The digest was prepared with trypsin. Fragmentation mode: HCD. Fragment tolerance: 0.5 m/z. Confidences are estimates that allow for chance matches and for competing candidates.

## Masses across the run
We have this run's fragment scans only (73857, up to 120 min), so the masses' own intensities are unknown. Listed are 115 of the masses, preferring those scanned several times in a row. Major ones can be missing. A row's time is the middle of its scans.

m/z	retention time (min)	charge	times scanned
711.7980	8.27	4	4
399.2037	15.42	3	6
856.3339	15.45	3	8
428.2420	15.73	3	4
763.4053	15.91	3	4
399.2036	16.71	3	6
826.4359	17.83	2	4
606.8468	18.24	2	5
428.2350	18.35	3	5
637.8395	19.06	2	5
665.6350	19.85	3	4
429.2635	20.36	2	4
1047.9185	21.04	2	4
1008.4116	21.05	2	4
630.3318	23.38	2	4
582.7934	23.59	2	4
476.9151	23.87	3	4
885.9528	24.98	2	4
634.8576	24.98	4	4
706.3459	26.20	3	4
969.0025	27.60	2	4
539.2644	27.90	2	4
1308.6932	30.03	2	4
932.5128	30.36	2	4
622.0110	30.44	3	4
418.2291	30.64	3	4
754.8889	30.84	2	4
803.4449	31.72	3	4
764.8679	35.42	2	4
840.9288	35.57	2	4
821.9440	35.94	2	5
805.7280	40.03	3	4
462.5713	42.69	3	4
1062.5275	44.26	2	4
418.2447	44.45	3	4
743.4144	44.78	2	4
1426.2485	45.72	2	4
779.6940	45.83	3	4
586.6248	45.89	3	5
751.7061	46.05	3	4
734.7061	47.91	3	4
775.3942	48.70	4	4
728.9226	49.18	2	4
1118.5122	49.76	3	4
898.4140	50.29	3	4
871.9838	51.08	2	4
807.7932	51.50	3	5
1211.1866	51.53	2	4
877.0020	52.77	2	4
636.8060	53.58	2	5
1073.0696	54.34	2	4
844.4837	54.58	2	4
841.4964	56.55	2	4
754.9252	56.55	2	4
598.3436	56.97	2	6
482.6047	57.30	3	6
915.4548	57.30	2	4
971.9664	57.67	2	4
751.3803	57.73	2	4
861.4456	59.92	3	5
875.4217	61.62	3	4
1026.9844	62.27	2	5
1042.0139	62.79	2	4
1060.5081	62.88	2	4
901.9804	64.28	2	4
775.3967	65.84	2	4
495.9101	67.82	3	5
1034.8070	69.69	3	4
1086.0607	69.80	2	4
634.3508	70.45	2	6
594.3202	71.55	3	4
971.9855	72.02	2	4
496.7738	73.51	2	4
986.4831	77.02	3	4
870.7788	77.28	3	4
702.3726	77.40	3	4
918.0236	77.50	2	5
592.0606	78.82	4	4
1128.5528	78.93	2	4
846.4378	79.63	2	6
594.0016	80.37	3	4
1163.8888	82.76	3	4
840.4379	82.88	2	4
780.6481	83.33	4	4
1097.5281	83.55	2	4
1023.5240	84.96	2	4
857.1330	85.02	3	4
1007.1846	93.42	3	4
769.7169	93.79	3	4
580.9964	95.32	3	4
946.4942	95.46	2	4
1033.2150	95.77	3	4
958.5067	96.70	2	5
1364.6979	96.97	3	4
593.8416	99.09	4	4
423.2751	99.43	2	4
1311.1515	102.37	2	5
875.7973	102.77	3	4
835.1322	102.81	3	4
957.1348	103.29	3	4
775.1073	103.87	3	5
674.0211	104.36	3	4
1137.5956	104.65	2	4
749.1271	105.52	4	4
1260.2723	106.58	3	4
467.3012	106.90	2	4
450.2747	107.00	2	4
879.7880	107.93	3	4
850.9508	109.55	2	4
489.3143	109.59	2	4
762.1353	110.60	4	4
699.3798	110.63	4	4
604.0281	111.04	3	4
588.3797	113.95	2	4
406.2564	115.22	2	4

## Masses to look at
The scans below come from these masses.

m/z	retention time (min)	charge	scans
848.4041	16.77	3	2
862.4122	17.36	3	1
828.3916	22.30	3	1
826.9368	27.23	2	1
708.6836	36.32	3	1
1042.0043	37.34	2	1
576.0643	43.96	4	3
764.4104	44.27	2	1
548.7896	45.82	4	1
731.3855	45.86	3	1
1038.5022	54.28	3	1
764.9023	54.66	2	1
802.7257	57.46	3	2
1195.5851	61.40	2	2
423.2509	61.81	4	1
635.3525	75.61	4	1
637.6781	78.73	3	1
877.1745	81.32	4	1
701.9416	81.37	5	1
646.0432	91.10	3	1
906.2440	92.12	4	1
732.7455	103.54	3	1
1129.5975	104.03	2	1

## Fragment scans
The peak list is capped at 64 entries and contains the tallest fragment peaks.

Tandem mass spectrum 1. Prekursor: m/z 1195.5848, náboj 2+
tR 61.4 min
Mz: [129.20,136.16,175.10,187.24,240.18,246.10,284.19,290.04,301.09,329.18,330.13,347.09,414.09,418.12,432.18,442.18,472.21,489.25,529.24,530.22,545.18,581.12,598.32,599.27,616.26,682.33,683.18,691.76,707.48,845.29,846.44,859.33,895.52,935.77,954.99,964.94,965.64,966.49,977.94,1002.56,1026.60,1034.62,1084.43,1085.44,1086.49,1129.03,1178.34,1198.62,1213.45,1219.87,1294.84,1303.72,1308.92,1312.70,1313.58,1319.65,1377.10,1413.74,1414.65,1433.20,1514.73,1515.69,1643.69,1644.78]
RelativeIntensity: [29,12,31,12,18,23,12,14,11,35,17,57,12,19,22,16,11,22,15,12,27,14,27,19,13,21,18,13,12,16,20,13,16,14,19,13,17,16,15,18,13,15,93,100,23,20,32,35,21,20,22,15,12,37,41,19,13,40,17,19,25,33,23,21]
Marked peaks:
y1	175.10
y3	432.18
y4	545.18
y5	682.33
y6	845.29
y9	1084.43
y11	1312.70
y12	1413.74
y12++	707.48
y13	1514.73
y14	1643.69
b2	246.10
b3	347.09
y3-H2O	414.09
b3-H2O	329.18
b4-H2O	442.18
b5-H2O	529.24
b6-H2O	616.26
b8-NH3	859.33
immonium Y	136.16
y12 iso1	1414.65
y14 iso1	1644.78
Peptide matches: {"MNTISSLETTDLPAAYHIEQR": "99%"}

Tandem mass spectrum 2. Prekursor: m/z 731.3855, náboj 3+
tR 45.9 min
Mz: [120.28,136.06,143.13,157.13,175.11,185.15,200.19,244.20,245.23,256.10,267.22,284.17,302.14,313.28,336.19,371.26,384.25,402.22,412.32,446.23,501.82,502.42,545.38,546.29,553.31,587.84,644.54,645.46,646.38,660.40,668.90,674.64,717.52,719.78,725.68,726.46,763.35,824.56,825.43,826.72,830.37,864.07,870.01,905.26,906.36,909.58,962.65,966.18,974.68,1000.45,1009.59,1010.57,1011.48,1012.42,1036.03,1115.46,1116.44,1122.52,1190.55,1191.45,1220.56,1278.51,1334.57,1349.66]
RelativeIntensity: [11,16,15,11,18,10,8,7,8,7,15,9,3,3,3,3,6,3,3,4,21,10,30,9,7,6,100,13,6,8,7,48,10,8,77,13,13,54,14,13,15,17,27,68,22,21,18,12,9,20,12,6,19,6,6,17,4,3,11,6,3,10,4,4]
Marked peaks:
y1	175.11
y4	446.23
y5	545.38
y6	660.40
y9++	501.82
y12++	644.54
b3	384.25
b9	962.65
b11	1190.55
b13++	717.52
b15++	824.56
b17++	909.58
b18++	966.18
b19++	1009.59
y1-H2O	157.13
y2-H2O	244.20
y2-NH3	245.23
b19-H2O++	1000.45
a2	200.19
y17++ or b8	905.26
precursor-H2O+++	725.68
immonium Y	136.06
y5 iso1	546.29
b11 iso1	1191.45
Peptide matches: {"NLRGVSYDGLDRSVDVAISR": "99%"}

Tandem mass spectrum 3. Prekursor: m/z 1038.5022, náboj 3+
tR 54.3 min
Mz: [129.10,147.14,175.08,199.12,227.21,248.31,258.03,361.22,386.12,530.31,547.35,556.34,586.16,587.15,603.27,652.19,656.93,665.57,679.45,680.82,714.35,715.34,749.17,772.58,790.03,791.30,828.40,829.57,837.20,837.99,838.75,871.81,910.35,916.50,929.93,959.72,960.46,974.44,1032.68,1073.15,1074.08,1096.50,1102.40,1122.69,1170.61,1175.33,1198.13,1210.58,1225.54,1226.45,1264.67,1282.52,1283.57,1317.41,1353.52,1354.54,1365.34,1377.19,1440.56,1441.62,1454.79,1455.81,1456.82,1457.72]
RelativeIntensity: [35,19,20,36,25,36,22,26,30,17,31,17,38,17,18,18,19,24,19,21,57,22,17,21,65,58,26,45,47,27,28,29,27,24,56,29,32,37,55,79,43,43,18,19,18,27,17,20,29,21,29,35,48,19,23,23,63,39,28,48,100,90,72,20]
Marked peaks:
y1	147.14
y2	248.31
y3	361.22
y5	547.35
y8	910.35
y10	1096.50
y11	1225.54
y12	1282.52
y13	1353.52
y14	1440.56
b2	258.03
b6	586.16
b7	714.35
b11++	556.34
b12	1210.58
b13++	679.45
b14++	772.58
b15++	837.20
b21++	1102.40
b24++	1283.57
y1-H2O	129.10
y5-NH3	530.31
b15-NH3++ or b15-H2O++	828.40
b6 iso1	587.15
b7 iso1	715.34
y11 iso1	1226.45
y13 iso1	1354.54
Peptide matches: {"TRAAGEKPENGVFWESAGEGEYTVADITK with an M+1 precursor": "95%"}

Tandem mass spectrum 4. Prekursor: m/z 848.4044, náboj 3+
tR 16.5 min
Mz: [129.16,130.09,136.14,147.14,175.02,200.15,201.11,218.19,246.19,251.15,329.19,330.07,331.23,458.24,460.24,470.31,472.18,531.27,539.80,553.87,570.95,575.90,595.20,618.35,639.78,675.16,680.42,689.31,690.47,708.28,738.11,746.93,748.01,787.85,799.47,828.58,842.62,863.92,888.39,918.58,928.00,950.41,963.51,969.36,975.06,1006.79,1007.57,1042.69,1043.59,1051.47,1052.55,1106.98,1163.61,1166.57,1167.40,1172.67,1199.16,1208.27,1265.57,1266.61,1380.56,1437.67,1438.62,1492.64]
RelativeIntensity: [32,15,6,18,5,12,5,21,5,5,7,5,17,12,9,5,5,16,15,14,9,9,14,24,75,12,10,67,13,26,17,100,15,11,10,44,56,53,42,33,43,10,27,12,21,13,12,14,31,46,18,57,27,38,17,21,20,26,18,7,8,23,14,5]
Marked peaks:
y1	147.14
y2	218.19
y3	331.23
y4	460.24
y5	531.27
y6	618.35
y9	888.39
y10	1051.47
y11	1166.57
y12	1265.57
y13	1380.56
y14	1437.67
y15++	787.85
y18++	918.58
y19++	975.06
y20++	1043.59
y22++	1172.67
y23++	1208.27
b2	200.15
b3	329.19
b4	458.24
b5	595.20
b6	708.28
b9	969.36
b10++	553.87
b12++	639.78
b14	1492.64
b14++	746.93
b15++	828.58
b16++	863.92
b17++	928.00
b18++	963.51
b19++	1006.79
b20++	1042.69
b21++	1106.98
y1-H2O	129.16
y8-H2O	799.47
b14-H2O++	738.11
b13-H2O++ or a6	680.42
y7 or b13++	689.31
b11 or b22++	1163.61
b23++ or y23-H2O++	1199.16
precursor-H2O+++	842.62
immonium Y	136.14
y10 iso1	1052.55
y11 iso1	1167.40
y12 iso1	1266.61
y14 iso1	1438.62
Peptide matches: {"KAEEHISSSHGDVDYAQASAELAK": "99%"}

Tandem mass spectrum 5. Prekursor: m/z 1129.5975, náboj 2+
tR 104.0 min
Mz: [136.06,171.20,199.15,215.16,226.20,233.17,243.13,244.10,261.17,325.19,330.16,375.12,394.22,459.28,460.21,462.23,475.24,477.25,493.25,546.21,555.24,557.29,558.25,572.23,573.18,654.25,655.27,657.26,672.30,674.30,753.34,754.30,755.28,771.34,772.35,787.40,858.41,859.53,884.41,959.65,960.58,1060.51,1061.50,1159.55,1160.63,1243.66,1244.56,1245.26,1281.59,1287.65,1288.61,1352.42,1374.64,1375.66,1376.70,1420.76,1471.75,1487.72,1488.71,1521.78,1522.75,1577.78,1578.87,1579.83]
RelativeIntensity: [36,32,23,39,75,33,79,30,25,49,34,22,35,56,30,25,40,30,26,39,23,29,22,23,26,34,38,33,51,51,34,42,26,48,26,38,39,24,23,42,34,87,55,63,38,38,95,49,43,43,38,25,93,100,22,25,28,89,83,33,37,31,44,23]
Marked peaks:
y4	475.24
y9	959.65
y10	1060.51
y11	1159.55
y12	1287.65
y13	1374.64
y14	1487.72
b6	672.30
b7	771.34
b8	884.41
b6-H2O	654.25
b6-NH3	655.27
b7-H2O	753.34
b7-NH3	754.30
b12-H2O	1281.59
b7-NH3 iso1	755.28
b7 iso1	772.35
y10 iso1	1061.50
y11 iso1	1160.63
y12 iso1	1288.61
y13 iso1	1375.66
y14 iso1	1488.71
Peptide matches: {"VSLEENVLSQVTAAIQTAQEK": "90%"}

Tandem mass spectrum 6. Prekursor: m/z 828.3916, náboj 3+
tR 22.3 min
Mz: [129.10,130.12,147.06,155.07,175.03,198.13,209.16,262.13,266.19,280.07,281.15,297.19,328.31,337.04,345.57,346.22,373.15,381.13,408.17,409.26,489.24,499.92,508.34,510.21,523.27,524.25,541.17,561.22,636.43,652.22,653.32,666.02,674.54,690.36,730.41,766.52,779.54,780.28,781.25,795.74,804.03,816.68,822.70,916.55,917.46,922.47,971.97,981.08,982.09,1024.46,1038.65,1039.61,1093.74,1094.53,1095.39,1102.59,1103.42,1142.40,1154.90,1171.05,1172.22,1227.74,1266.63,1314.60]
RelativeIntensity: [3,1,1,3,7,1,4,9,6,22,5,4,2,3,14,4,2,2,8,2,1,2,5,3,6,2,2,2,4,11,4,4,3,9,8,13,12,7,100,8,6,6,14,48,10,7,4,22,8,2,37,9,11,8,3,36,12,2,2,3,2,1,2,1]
Marked peaks:
y1	175.03
y4	561.22
y5	690.36
y5++	345.57
y8++	508.34
y13++	730.41
y14++	804.03
y16++	916.55
y17++	981.08
y18++	1038.65
y19++	1102.59
y20++	1171.05
y20+++	781.25
b3	280.07
b4	408.17
b5	523.27
b6	652.22
b9	1024.46
b10++	541.17
y17-H2O++	971.97
y19-H2O++	1093.74
b3-H2O or b5++	262.13
precursor-H2O+++	822.70
b4 iso1	409.26
b5 iso1	524.25
b6 iso1	653.32
Peptide matches: {"AAHQDEPQFGAQSTPLDERTER": "99%"}

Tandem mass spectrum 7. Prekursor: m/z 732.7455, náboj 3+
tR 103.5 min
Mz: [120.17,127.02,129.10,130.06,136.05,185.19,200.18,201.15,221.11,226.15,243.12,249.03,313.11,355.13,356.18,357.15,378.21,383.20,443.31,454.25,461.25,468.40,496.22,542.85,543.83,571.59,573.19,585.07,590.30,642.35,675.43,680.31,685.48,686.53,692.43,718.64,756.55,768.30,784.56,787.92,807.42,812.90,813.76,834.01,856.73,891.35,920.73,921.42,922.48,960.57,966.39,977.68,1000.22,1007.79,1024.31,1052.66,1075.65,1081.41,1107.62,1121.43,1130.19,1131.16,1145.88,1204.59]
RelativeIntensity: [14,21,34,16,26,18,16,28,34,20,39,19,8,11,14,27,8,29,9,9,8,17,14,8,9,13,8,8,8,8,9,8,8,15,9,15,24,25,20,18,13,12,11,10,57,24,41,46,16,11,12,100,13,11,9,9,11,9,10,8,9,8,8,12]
Marked peaks:
y3	357.15
y6	686.53
y10++	585.07
y11++	642.35
y14++	812.90
y15++	856.73
y16++	921.42
y17++	977.68
b2	243.12
b3	356.18
b6	685.48
b7	784.56
b16++	920.73
y1-H2O	129.10
b2-NH3	226.15
b10++ or y15+++	571.59
Peptide matches: {"AK[Carbamyl]LESLVEDLVNRSIEPLK": "85%", "[Carbamyl]-AKLESLVEDLVNRSIEPLK": "5%"}
Positional isomers that this scan does not fully resolve.

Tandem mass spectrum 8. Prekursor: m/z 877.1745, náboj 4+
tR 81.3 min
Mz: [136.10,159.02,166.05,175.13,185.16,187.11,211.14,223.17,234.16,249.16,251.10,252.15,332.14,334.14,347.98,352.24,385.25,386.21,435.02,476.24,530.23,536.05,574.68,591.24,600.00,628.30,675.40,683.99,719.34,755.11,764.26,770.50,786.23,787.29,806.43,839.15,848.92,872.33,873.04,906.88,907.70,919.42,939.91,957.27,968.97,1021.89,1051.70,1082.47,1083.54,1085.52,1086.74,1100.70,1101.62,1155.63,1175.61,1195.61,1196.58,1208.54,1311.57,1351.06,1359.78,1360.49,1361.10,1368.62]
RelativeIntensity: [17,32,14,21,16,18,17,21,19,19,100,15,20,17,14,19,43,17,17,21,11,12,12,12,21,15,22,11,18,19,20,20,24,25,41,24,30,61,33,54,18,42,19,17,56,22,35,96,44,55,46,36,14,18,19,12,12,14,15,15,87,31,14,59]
Marked peaks:
y1	175.13
y4	476.24
y5	591.24
y6	719.34
y7	806.43
y8	919.42
y9	1082.47
y10	1195.61
y19++	1100.70
y22++	1311.57
y23++	1359.78
y23+++	906.88
y24+++	968.97
y27+++	1085.52
b2	251.10
b3	352.24
b6	786.23
b19+++	770.50
b3-H2O	334.14
a2	223.17
y26+++ or y18++	1051.70
precursor-H2O++++	872.33
immonium Y	136.10
immonium W	159.02
y9 iso1	1083.54
Peptide matches: {"LHTTFWPEEYPEIRDAADHIYLSQDLGMR with an M+2 precursor": "99%"}

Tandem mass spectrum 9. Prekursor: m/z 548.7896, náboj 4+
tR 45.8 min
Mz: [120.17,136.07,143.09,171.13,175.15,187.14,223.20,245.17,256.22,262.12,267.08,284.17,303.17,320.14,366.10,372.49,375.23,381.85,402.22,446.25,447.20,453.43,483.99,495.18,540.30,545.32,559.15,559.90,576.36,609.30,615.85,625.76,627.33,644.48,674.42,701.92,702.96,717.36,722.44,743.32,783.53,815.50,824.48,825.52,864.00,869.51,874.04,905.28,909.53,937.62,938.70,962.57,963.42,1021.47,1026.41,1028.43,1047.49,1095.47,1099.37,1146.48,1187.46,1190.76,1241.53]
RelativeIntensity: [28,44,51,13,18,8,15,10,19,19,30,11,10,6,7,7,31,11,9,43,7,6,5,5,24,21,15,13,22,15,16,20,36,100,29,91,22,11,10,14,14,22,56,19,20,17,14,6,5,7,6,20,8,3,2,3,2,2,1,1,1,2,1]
The same neutral mass as scan 2, at another charge and at about the same time. Shared peaks include that scan's b9, b13++, b15++, b17++, y1, y4, y5 and y12++.
Marked peaks:
y1	175.15
y2	262.12
y3	375.23
y4	446.25
y5	545.32
y10++	559.15
y11++	615.85
y12++	644.48
y13++	701.92
y14++	783.53
b5	540.30
b6	627.33
b8++	453.43
b9	962.57
b13++	717.36
b15++	824.48
b16++	874.04
b17++	909.53
y2-NH3	245.17
b3-H2O	366.10
b6-H2O	609.30
b15-H2O++	815.50
immonium Y	136.07
y4 iso1	447.20
b9 iso1	963.42
Peptide matches: {"NLRGVSYDGLDRSVDVAISR": "99%"}

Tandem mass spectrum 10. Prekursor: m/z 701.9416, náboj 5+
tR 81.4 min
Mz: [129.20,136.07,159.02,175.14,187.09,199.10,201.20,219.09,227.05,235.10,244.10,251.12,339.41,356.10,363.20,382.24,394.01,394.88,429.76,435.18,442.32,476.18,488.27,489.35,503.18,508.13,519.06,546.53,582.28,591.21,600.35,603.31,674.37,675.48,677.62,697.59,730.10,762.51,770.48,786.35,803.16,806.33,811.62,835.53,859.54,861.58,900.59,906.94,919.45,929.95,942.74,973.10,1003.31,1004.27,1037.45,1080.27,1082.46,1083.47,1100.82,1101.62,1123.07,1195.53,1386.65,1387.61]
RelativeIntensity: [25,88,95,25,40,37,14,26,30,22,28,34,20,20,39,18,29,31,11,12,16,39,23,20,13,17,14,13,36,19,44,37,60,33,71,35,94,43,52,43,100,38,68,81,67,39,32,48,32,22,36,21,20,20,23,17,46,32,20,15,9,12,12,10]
Marked peaks:
y1	175.14
y3	363.20
y4	476.18
y5	591.21
y7	806.33
y8	919.45
y9	1082.46
y10	1195.53
y19++	1100.82
y23+++	906.94
b2	251.12
b4++	227.05
b5	600.35
b6	786.35
b6++	394.01
b7++	442.32
b14++	900.59
b19+++	770.48
b4-H2O	435.18
b5-H2O	582.28
immonium Y	136.07
immonium W	159.02
y9 iso1	1083.47
Peptide matches: {"LHTTFWPEEYPEIRDAADHIYLSQDLGMR with an M+2 precursor": "99%"}

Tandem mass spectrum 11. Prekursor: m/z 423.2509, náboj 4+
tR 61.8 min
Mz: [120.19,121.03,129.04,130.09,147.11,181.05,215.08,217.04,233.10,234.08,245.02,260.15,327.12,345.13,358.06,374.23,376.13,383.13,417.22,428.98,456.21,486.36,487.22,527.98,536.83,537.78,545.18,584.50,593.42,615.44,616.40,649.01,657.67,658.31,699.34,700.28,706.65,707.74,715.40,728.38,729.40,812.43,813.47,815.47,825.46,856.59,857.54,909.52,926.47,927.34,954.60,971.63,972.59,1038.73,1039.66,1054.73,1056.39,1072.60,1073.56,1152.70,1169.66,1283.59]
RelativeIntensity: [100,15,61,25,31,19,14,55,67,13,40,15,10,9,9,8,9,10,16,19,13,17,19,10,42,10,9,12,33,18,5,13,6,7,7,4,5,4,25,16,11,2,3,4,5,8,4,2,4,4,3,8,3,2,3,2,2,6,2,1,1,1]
Marked peaks:
y1	147.11
y2	260.15
y3	374.23
y4	487.22
y5	615.44
y6	728.38
y7	856.59
y7++	428.98
y8	971.63
y8++	486.36
y9	1072.60
y9++	536.83
y10++	593.42
y11++	657.67
y12++	715.40
b3	376.13
y1-H2O	129.04
y8-NH3	954.60
y9-H2O	1054.73
y9-H2O++	527.98
y10-H2O++	584.50
y11-H2O++	649.01
b3-H2O	358.06
a2	233.10
immonium F	120.19
y5 iso1	616.40
y7 iso1	857.54
y8 iso1	972.59
y9 iso1	1073.56
Peptide matches: {"FIDELTDKLKLNLK": "99%"}

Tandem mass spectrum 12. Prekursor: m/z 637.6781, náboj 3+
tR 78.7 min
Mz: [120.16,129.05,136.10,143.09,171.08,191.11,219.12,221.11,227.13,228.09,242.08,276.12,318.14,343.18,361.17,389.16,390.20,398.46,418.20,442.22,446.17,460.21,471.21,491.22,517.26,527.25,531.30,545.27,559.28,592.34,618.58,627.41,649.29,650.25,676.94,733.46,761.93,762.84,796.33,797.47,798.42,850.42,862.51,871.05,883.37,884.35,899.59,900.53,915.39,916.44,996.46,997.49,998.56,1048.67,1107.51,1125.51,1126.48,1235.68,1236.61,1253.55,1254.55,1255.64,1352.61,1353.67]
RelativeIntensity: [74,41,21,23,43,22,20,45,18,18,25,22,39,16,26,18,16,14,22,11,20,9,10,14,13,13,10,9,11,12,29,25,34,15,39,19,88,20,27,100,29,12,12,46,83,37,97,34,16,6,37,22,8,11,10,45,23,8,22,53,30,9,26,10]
Marked peaks: no assignments
Peptide matches: no reliable match

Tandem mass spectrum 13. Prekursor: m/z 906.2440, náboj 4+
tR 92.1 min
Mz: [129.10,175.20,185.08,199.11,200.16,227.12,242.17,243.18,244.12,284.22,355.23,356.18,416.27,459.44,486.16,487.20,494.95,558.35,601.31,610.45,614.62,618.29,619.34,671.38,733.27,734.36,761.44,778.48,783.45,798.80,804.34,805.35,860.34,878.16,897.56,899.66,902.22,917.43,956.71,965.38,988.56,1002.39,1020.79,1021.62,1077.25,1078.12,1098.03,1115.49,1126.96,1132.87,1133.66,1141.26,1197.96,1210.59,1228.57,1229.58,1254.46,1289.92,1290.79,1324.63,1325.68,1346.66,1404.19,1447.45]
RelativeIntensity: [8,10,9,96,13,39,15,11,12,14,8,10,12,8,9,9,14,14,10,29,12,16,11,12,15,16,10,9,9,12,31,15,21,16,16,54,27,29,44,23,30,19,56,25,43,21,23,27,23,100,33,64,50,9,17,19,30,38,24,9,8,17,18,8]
Marked peaks:
y1	175.20
y3	416.27
y5	618.29
y6	733.27
y7	804.34
y8	917.43
y8++	459.44
y9	988.56
y9++	494.95
y11	1229.58
y16++	899.66
y17++	956.71
y18++	1020.79
y19++	1077.25
y20++	1141.26
y21++	1197.96
y22++	1254.46
y23++	1289.92
y23+++	860.34
y24++	1346.66
y25++	1404.19
y26++	1447.45
y26+++	965.38
y31+++	1132.87
b2	227.12
b3	284.22
b5	486.16
b11	1115.49
b11++	558.35
b12	1228.57
b12-H2O	1210.59
b13-NH3	1324.63
a2	199.11
b6 or y5-NH3	601.31
y7 iso1	805.35
b13-NH3 iso1	1325.68
Peptide matches: {"LIGSDDQSDIALLQIQNPSK[Trimethyl]LTQIAIADSDKLR": "80%"}

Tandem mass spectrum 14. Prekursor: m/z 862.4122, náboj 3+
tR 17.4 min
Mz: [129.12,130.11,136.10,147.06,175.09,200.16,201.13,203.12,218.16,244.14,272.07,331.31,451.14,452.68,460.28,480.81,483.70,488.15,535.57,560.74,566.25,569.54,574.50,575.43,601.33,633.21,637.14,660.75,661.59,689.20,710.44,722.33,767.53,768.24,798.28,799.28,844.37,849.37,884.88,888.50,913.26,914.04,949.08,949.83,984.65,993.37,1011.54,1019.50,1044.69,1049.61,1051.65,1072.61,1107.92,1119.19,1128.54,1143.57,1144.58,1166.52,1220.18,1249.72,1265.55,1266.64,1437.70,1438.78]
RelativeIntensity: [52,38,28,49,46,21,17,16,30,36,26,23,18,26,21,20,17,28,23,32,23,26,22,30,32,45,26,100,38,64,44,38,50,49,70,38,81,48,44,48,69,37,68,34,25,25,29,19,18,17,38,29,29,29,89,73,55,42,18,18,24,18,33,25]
Relative to scan 4, the neutral mass is about 42.02 Da heavier. The peaks in common include that scan's y2, y3, y4, y9, y10, y11, y12 and y14. Moved by the same mass, divided by the ion's charge: scan 4's b5 to 637.14, b9 to 1011.54, b12++ to 660.75, b14++ to 768.24, b15++ to 849.37.
Marked peaks:
y1	147.06
y2	218.16
y3	331.31
y4	460.28
y7	689.20
y9	888.50
y10	1051.65
y11	1166.52
y12	1265.55
y14	1437.70
y21++	1107.92
b5	637.14
b9	1011.54
b12++	660.75
b13++	710.44
b14++	768.24
b15++	849.37
b16++	884.88
b17++	949.08
b18++	984.65
b23++	1220.18
y1-H2O	129.12
y2-H2O	200.16
b9-H2O	993.37
b21-H2O++	1119.19
y12++ or b17+++	633.21
immonium Y	136.10
y12 iso1	1266.64
y14 iso1	1438.78
Peptide matches: {"K[Acetyl]AEEHISSSHGDVDYAQASAELAK": "85%"}

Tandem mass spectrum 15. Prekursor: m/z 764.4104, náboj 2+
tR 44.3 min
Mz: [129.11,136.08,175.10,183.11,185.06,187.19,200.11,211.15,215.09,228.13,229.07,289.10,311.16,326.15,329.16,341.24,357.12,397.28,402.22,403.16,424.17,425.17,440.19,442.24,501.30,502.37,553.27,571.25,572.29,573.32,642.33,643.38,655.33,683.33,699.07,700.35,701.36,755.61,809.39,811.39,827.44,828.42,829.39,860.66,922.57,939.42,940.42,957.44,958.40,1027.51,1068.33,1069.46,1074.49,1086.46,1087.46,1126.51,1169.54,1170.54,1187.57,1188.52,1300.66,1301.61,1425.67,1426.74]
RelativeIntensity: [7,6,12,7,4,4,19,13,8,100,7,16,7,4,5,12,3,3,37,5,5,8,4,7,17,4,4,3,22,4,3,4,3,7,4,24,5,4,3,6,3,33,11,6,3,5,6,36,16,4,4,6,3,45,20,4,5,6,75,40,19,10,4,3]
Marked peaks:
y1	175.10
y2	289.10
y3	402.22
y4	501.30
y5	572.29
y7	828.42
y8	957.44
y9	1086.46
y10	1187.57
y11	1300.66
b2	228.13
b3	341.24
b4	442.24
b5	571.25
b9	1027.51
b10	1126.51
y8-NH3	940.42
y9-NH3	1069.46
y10-H2O	1169.54
y10-NH3	1170.54
b2-NH3	211.15
b4-H2O	424.17
b4-NH3	425.17
b5-H2O	553.27
a2	200.11
y6 or b6	700.35
y3 iso1	403.16
y4 iso1	502.37
y5 iso1	573.32
y7 iso1	829.39
y8 iso1	958.40
y9 iso1	1087.46
y10 iso1	1188.52
y11 iso1	1301.61
Peptide matches: {"LNITEEQQAVLNR": "99%"}

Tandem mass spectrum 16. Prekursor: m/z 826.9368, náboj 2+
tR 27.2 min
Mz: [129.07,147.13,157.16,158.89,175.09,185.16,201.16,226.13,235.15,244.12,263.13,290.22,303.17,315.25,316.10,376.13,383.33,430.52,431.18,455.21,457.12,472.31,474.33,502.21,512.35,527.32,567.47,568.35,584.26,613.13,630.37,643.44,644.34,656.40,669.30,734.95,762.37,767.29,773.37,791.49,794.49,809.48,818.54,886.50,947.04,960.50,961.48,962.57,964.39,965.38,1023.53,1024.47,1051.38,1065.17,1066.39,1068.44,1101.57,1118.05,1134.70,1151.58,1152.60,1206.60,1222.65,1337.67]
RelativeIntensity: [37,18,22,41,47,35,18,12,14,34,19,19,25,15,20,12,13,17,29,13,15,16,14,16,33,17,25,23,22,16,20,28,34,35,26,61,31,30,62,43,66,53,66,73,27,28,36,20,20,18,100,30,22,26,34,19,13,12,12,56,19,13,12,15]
Marked peaks:
y1	175.09
y2	303.17
y3	431.18
y5	644.34
y6	773.37
y7	886.50
y8	1023.53
y9	1151.58
y10	1337.67
y10++	669.30
y11++	734.95
b2	185.16
b3	316.10
b4	502.21
b5	630.37
b6	767.29
b10	1222.65
a2 or y1-H2O	157.16
y8++ or y4-H2O	512.35
immonium W	158.89
y8 iso1	1024.47
y9 iso1	1152.60
Peptide matches: {"LAMWQHLENVKQR": "99%"}

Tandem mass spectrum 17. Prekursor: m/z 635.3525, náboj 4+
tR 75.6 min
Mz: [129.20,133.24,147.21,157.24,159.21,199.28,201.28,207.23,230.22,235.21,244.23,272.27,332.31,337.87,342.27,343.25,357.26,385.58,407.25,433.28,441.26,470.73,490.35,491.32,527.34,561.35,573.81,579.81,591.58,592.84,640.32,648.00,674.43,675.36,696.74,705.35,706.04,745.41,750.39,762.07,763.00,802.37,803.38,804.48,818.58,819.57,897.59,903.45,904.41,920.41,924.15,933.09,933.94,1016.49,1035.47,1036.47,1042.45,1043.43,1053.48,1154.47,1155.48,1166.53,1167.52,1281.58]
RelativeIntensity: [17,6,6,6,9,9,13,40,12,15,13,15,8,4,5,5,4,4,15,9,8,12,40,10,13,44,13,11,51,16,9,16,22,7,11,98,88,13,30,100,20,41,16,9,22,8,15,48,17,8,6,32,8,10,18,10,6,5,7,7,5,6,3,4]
Marked peaks:
y1	147.21
y3	332.31
y4	433.28
y5	490.35
y6	561.35
y7	674.43
y7++	337.87
y8	745.41
y9	802.37
y10	903.45
y11	1016.49
b2	244.23
b10++	527.34
b11++	591.58
b12++	648.00
b13++	705.35
b13+++	470.73
b14++	762.07
b15++	818.58
b16+++	579.81
b17++	897.59
b18++	933.09
y1-H2O	129.20
b10-H2O	1035.47
b18-H2O++	924.15
y5 iso1	491.32
y7 iso1	675.36
y9 iso1	803.38
y10 iso1	904.41
b10-H2O iso1	1036.47
Peptide matches: {"KN[Deamidated]GLRVTPADQIDIITGALAGTANK": "80%"}

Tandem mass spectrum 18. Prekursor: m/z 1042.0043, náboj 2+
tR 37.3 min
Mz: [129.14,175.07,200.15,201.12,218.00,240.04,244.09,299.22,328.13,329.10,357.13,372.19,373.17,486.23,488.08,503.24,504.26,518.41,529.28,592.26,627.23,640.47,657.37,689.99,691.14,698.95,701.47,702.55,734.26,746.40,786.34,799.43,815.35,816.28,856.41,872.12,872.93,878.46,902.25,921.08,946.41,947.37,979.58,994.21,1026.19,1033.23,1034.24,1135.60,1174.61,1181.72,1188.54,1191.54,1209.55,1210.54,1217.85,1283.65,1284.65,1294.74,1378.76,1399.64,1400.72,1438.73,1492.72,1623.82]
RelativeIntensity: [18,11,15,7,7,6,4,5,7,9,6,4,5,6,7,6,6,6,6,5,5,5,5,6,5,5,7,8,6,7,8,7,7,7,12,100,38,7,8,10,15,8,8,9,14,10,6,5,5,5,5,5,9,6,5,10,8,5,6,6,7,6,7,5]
Marked peaks:
y2	218.00
y5	592.26
b2	200.15
b3	299.22
b5	529.28
b6	657.37
b7	786.34
b10	1135.60
b12	1378.76
y3-H2O	328.13
y3-NH3	329.10
y7-H2O	816.28
b6-NH3	640.47
a4	372.19
precursor-H2O++	1033.23
Peptide matches: {"AKVTEKETTFNELMN[Deamidated]QQA": "70%", "AKVTEKETTFN[Deamidated]ELMNQQA": "10%", "AKVTEKETTFNELMNQ[Deamidated]QA": "10%"}
Positional isomers that this scan does not fully resolve.

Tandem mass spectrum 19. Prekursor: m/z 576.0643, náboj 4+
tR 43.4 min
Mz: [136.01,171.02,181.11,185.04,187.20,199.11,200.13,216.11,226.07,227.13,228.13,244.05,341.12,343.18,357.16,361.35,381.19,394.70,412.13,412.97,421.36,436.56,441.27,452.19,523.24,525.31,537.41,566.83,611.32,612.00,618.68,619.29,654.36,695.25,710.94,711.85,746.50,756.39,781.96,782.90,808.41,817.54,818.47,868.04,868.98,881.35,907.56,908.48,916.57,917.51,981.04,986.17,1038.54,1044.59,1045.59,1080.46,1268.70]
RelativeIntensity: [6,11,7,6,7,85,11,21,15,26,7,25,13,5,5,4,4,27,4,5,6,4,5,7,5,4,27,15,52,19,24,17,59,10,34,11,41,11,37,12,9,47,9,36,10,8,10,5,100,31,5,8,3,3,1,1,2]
Marked peaks:
y6++	394.70
y9++	537.41
y10++	618.68
y10+++	412.97
y11++	654.36
y11+++	436.56
y12++	710.94
y13++	746.50
y14++	781.96
y15++	817.54
y16++	868.04
y17++	916.57
y17+++	611.32
y18++	981.04
y19++	1038.54
b2	227.13
b3	341.12
b9	881.35
y3-H2O	357.16
y15-H2O++	808.41
y17-H2O++	907.56
a2	199.11
y1-H2O or b3++	171.02
immonium Y	136.01
Peptide matches: {"IINEPTAAAIAYGLDKREGEK[Trimethyl]": "50%", "IINEPTAAAIAYGLDK[Trimethyl]REGEK": "20%"}
Positional isomers that this scan does not fully resolve.

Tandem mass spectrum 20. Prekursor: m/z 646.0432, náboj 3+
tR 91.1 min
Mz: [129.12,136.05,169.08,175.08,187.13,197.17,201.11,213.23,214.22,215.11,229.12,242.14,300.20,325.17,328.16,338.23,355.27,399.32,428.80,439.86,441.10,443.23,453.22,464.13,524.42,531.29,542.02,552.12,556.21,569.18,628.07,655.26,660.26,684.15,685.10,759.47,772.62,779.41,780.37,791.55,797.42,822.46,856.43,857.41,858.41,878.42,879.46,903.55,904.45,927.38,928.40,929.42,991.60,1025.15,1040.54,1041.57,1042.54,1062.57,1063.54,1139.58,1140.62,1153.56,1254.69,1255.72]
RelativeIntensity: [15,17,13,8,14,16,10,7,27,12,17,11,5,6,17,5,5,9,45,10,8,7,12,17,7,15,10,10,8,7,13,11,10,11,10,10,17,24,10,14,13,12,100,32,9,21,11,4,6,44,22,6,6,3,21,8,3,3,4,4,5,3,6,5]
Marked peaks:
y4	531.29
y5	660.26
y6	759.47
y7	856.43
y7++	428.80
y8	927.38
y8++	464.13
y9	1040.54
y10	1139.58
y11	1254.69
y11++	628.07
y12++	684.15
y14++	791.55
y16++	904.45
b2	242.14
b3	355.27
b5	569.18
b7	797.42
b7++	399.32
y1-H2O	129.12
b3-NH3	338.23
b4-NH3	453.22
b7-H2O	779.41
b8-H2O	878.42
b8-H2O++	439.86
b9-H2O	991.60
b10-H2O	1062.57
b10-NH3	1063.54
b15-NH3++ or b15-H2O++	822.46
y7 iso1	857.41
b8-H2O iso1	879.46
y8 iso1	928.40
y9 iso1	1041.57
y11 iso1	1255.72
Peptide matches: {"QILDVLDVIAPVEVREK": "50%", "QILDVIDVIAPVEVREK": "50%"}
Mass alone cannot separate the I and L versions.

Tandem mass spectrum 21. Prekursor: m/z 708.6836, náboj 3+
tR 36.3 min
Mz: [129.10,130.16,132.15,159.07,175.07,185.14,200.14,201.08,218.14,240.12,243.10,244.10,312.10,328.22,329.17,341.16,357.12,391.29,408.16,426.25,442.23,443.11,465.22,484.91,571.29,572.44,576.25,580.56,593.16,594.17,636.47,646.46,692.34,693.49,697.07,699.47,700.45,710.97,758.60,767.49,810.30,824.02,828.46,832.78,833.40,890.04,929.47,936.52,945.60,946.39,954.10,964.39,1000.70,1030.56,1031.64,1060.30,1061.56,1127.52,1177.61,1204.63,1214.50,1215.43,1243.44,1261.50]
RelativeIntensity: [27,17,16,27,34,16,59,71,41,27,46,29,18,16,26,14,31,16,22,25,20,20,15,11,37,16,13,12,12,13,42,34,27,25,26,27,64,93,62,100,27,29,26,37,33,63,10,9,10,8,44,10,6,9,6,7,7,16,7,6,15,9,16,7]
Marked peaks:
y2	218.14
y7	833.40
b3	341.16
b5	571.29
b6	699.47
b7	828.46
b8	929.47
b9	1030.56
b10	1177.61
b11++	646.46
b12++	710.97
b13++	767.49
b14++	832.78
b15++	890.04
b16++	954.10
b16+++	636.47
y2-H2O	200.14
y3-H2O	328.22
y3-NH3	329.17
b10-H2O++	580.56
b13-H2O++	758.60
b14-H2O++	824.02
b4 or y4-H2O	442.23
b5 iso1	572.44
b9 iso1	1031.64
Peptide matches: {"[Acetyl]-AKVTEKETTFNELMNQQA": "70%", "AK[Acetyl]VTEKETTFNELMNQQA": "15%"}
Positional isomers that this scan does not fully resolve.

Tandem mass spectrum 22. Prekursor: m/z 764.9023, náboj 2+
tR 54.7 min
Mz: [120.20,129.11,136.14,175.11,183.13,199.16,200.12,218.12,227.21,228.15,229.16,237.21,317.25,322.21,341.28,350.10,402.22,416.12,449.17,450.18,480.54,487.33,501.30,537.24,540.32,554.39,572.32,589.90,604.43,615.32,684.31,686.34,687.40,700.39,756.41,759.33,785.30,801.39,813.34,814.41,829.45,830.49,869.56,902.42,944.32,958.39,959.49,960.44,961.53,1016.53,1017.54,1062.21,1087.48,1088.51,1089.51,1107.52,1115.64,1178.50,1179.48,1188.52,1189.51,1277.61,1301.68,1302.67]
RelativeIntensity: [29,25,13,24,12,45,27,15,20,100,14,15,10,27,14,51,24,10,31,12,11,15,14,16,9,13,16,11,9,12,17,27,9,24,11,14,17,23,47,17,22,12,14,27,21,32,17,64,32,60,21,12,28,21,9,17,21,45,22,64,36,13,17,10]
Against scan 15, this peptide measures about 0.98 Da heavier. The peaks in common include scan 15's b2, b3, y1, y3, y4 and y5.
Marked peaks:
y1	175.11
y3	402.22
y4	501.30
y5	572.32
y6	700.39
y7	829.45
y8	958.39
y9	1087.48
y10	1188.52
y11	1301.68
b2	228.15
b3	341.28
a7	801.39
y5-H2O or b5-NH3	554.39
y7 iso1	830.49
y8 iso1	959.49
y9 iso1	1088.51
y10 iso1	1189.51
y11 iso1	1302.67
Peptide matches: {"LNITEEQ[Deamidated]QAVLNR": "70%", "LNITEEQQ[Deamidated]AVLNR": "25%"}
Positional isomers that this scan does not fully resolve.

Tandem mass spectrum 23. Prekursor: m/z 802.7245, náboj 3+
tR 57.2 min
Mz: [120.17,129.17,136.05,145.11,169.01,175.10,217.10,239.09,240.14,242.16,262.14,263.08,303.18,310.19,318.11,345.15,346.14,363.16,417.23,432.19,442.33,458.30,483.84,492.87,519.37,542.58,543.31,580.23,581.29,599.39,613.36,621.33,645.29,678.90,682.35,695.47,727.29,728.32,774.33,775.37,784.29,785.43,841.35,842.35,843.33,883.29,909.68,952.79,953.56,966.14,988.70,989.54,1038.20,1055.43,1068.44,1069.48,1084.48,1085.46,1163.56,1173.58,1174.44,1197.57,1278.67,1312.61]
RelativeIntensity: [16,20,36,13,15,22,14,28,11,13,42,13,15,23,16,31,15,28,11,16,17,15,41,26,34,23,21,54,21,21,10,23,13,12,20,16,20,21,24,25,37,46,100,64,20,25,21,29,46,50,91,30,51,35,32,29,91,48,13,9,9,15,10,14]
Compared with scan 1, the neutral mass is about 16.00 Da heavier. The peaks in common include scan 1's y1, y3, y5, y9 and y11. Moved by the same mass: that scan's b2 to 262.14, b3 to 363.16.
Marked peaks:
y1	175.10
y2	303.18
y3	432.19
y5	682.35
y9	1084.48
y10	1197.57
y10++	599.39
y11	1312.61
y17++	966.14
b2	262.14
b3	363.16
b3-H2O	345.15
b4-H2O	458.30
a1	120.17
immonium Y	136.05
y9 iso1	1085.46
Peptide matches: {"M[Oxidation]NTISSLETTDLPAAYHIEQR": "99%"}

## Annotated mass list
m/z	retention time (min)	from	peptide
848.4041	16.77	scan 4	KAEEHISSSHGDVDYAQASAELAK
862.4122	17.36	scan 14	K[Acetyl]AEEHISSSHGDVDYAQASAELAK
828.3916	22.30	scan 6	AAHQDEPQFGAQSTPLDERTER
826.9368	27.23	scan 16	LAMWQHLENVKQR
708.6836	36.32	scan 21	[Acetyl]-AKVTEKETTFNELMNQQA (site uncertain)
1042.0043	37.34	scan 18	AKVTEKETTFNELMN[Deamidated]QQA (site uncertain)
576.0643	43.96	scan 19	IINEPTAAAIAYGLDKREGEK[Trimethyl] (uncertain)
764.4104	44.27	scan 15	LNITEEQQAVLNR
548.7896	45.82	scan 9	NLRGVSYDGLDRSVDVAISR
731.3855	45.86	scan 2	NLRGVSYDGLDRSVDVAISR
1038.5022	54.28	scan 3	TRAAGEKPENGVFWESAGEGEYTVADITK with an M+1 precursor
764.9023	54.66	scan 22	LNITEEQ[Deamidated]QAVLNR (site uncertain)
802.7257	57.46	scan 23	M[Oxidation]NTISSLETTDLPAAYHIEQR
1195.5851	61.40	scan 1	MNTISSLETTDLPAAYHIEQR
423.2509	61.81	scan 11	FIDELTDKLKLNLK
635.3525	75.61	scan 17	KN[Deamidated]GLRVTPADQIDIITGALAGTANK (uncertain)
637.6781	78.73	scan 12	no label
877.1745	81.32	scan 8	LHTTFWPEEYPEIRDAADHIYLSQDLGMR with an M+2 precursor
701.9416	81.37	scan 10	LHTTFWPEEYPEIRDAADHIYLSQDLGMR with an M+2 precursor
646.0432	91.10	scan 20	QILDVLDVIAPVEVREK (I or L uncertain)
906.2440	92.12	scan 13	LIGSDDQSDIALLQIQNPSK[Trimethyl]LTQIAIADSDKLR (uncertain)
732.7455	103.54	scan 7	AK[Carbamyl]LESLVEDLVNRSIEPLK (site uncertain)
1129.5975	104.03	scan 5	VSLEENVLSQVTAAIQTAQEK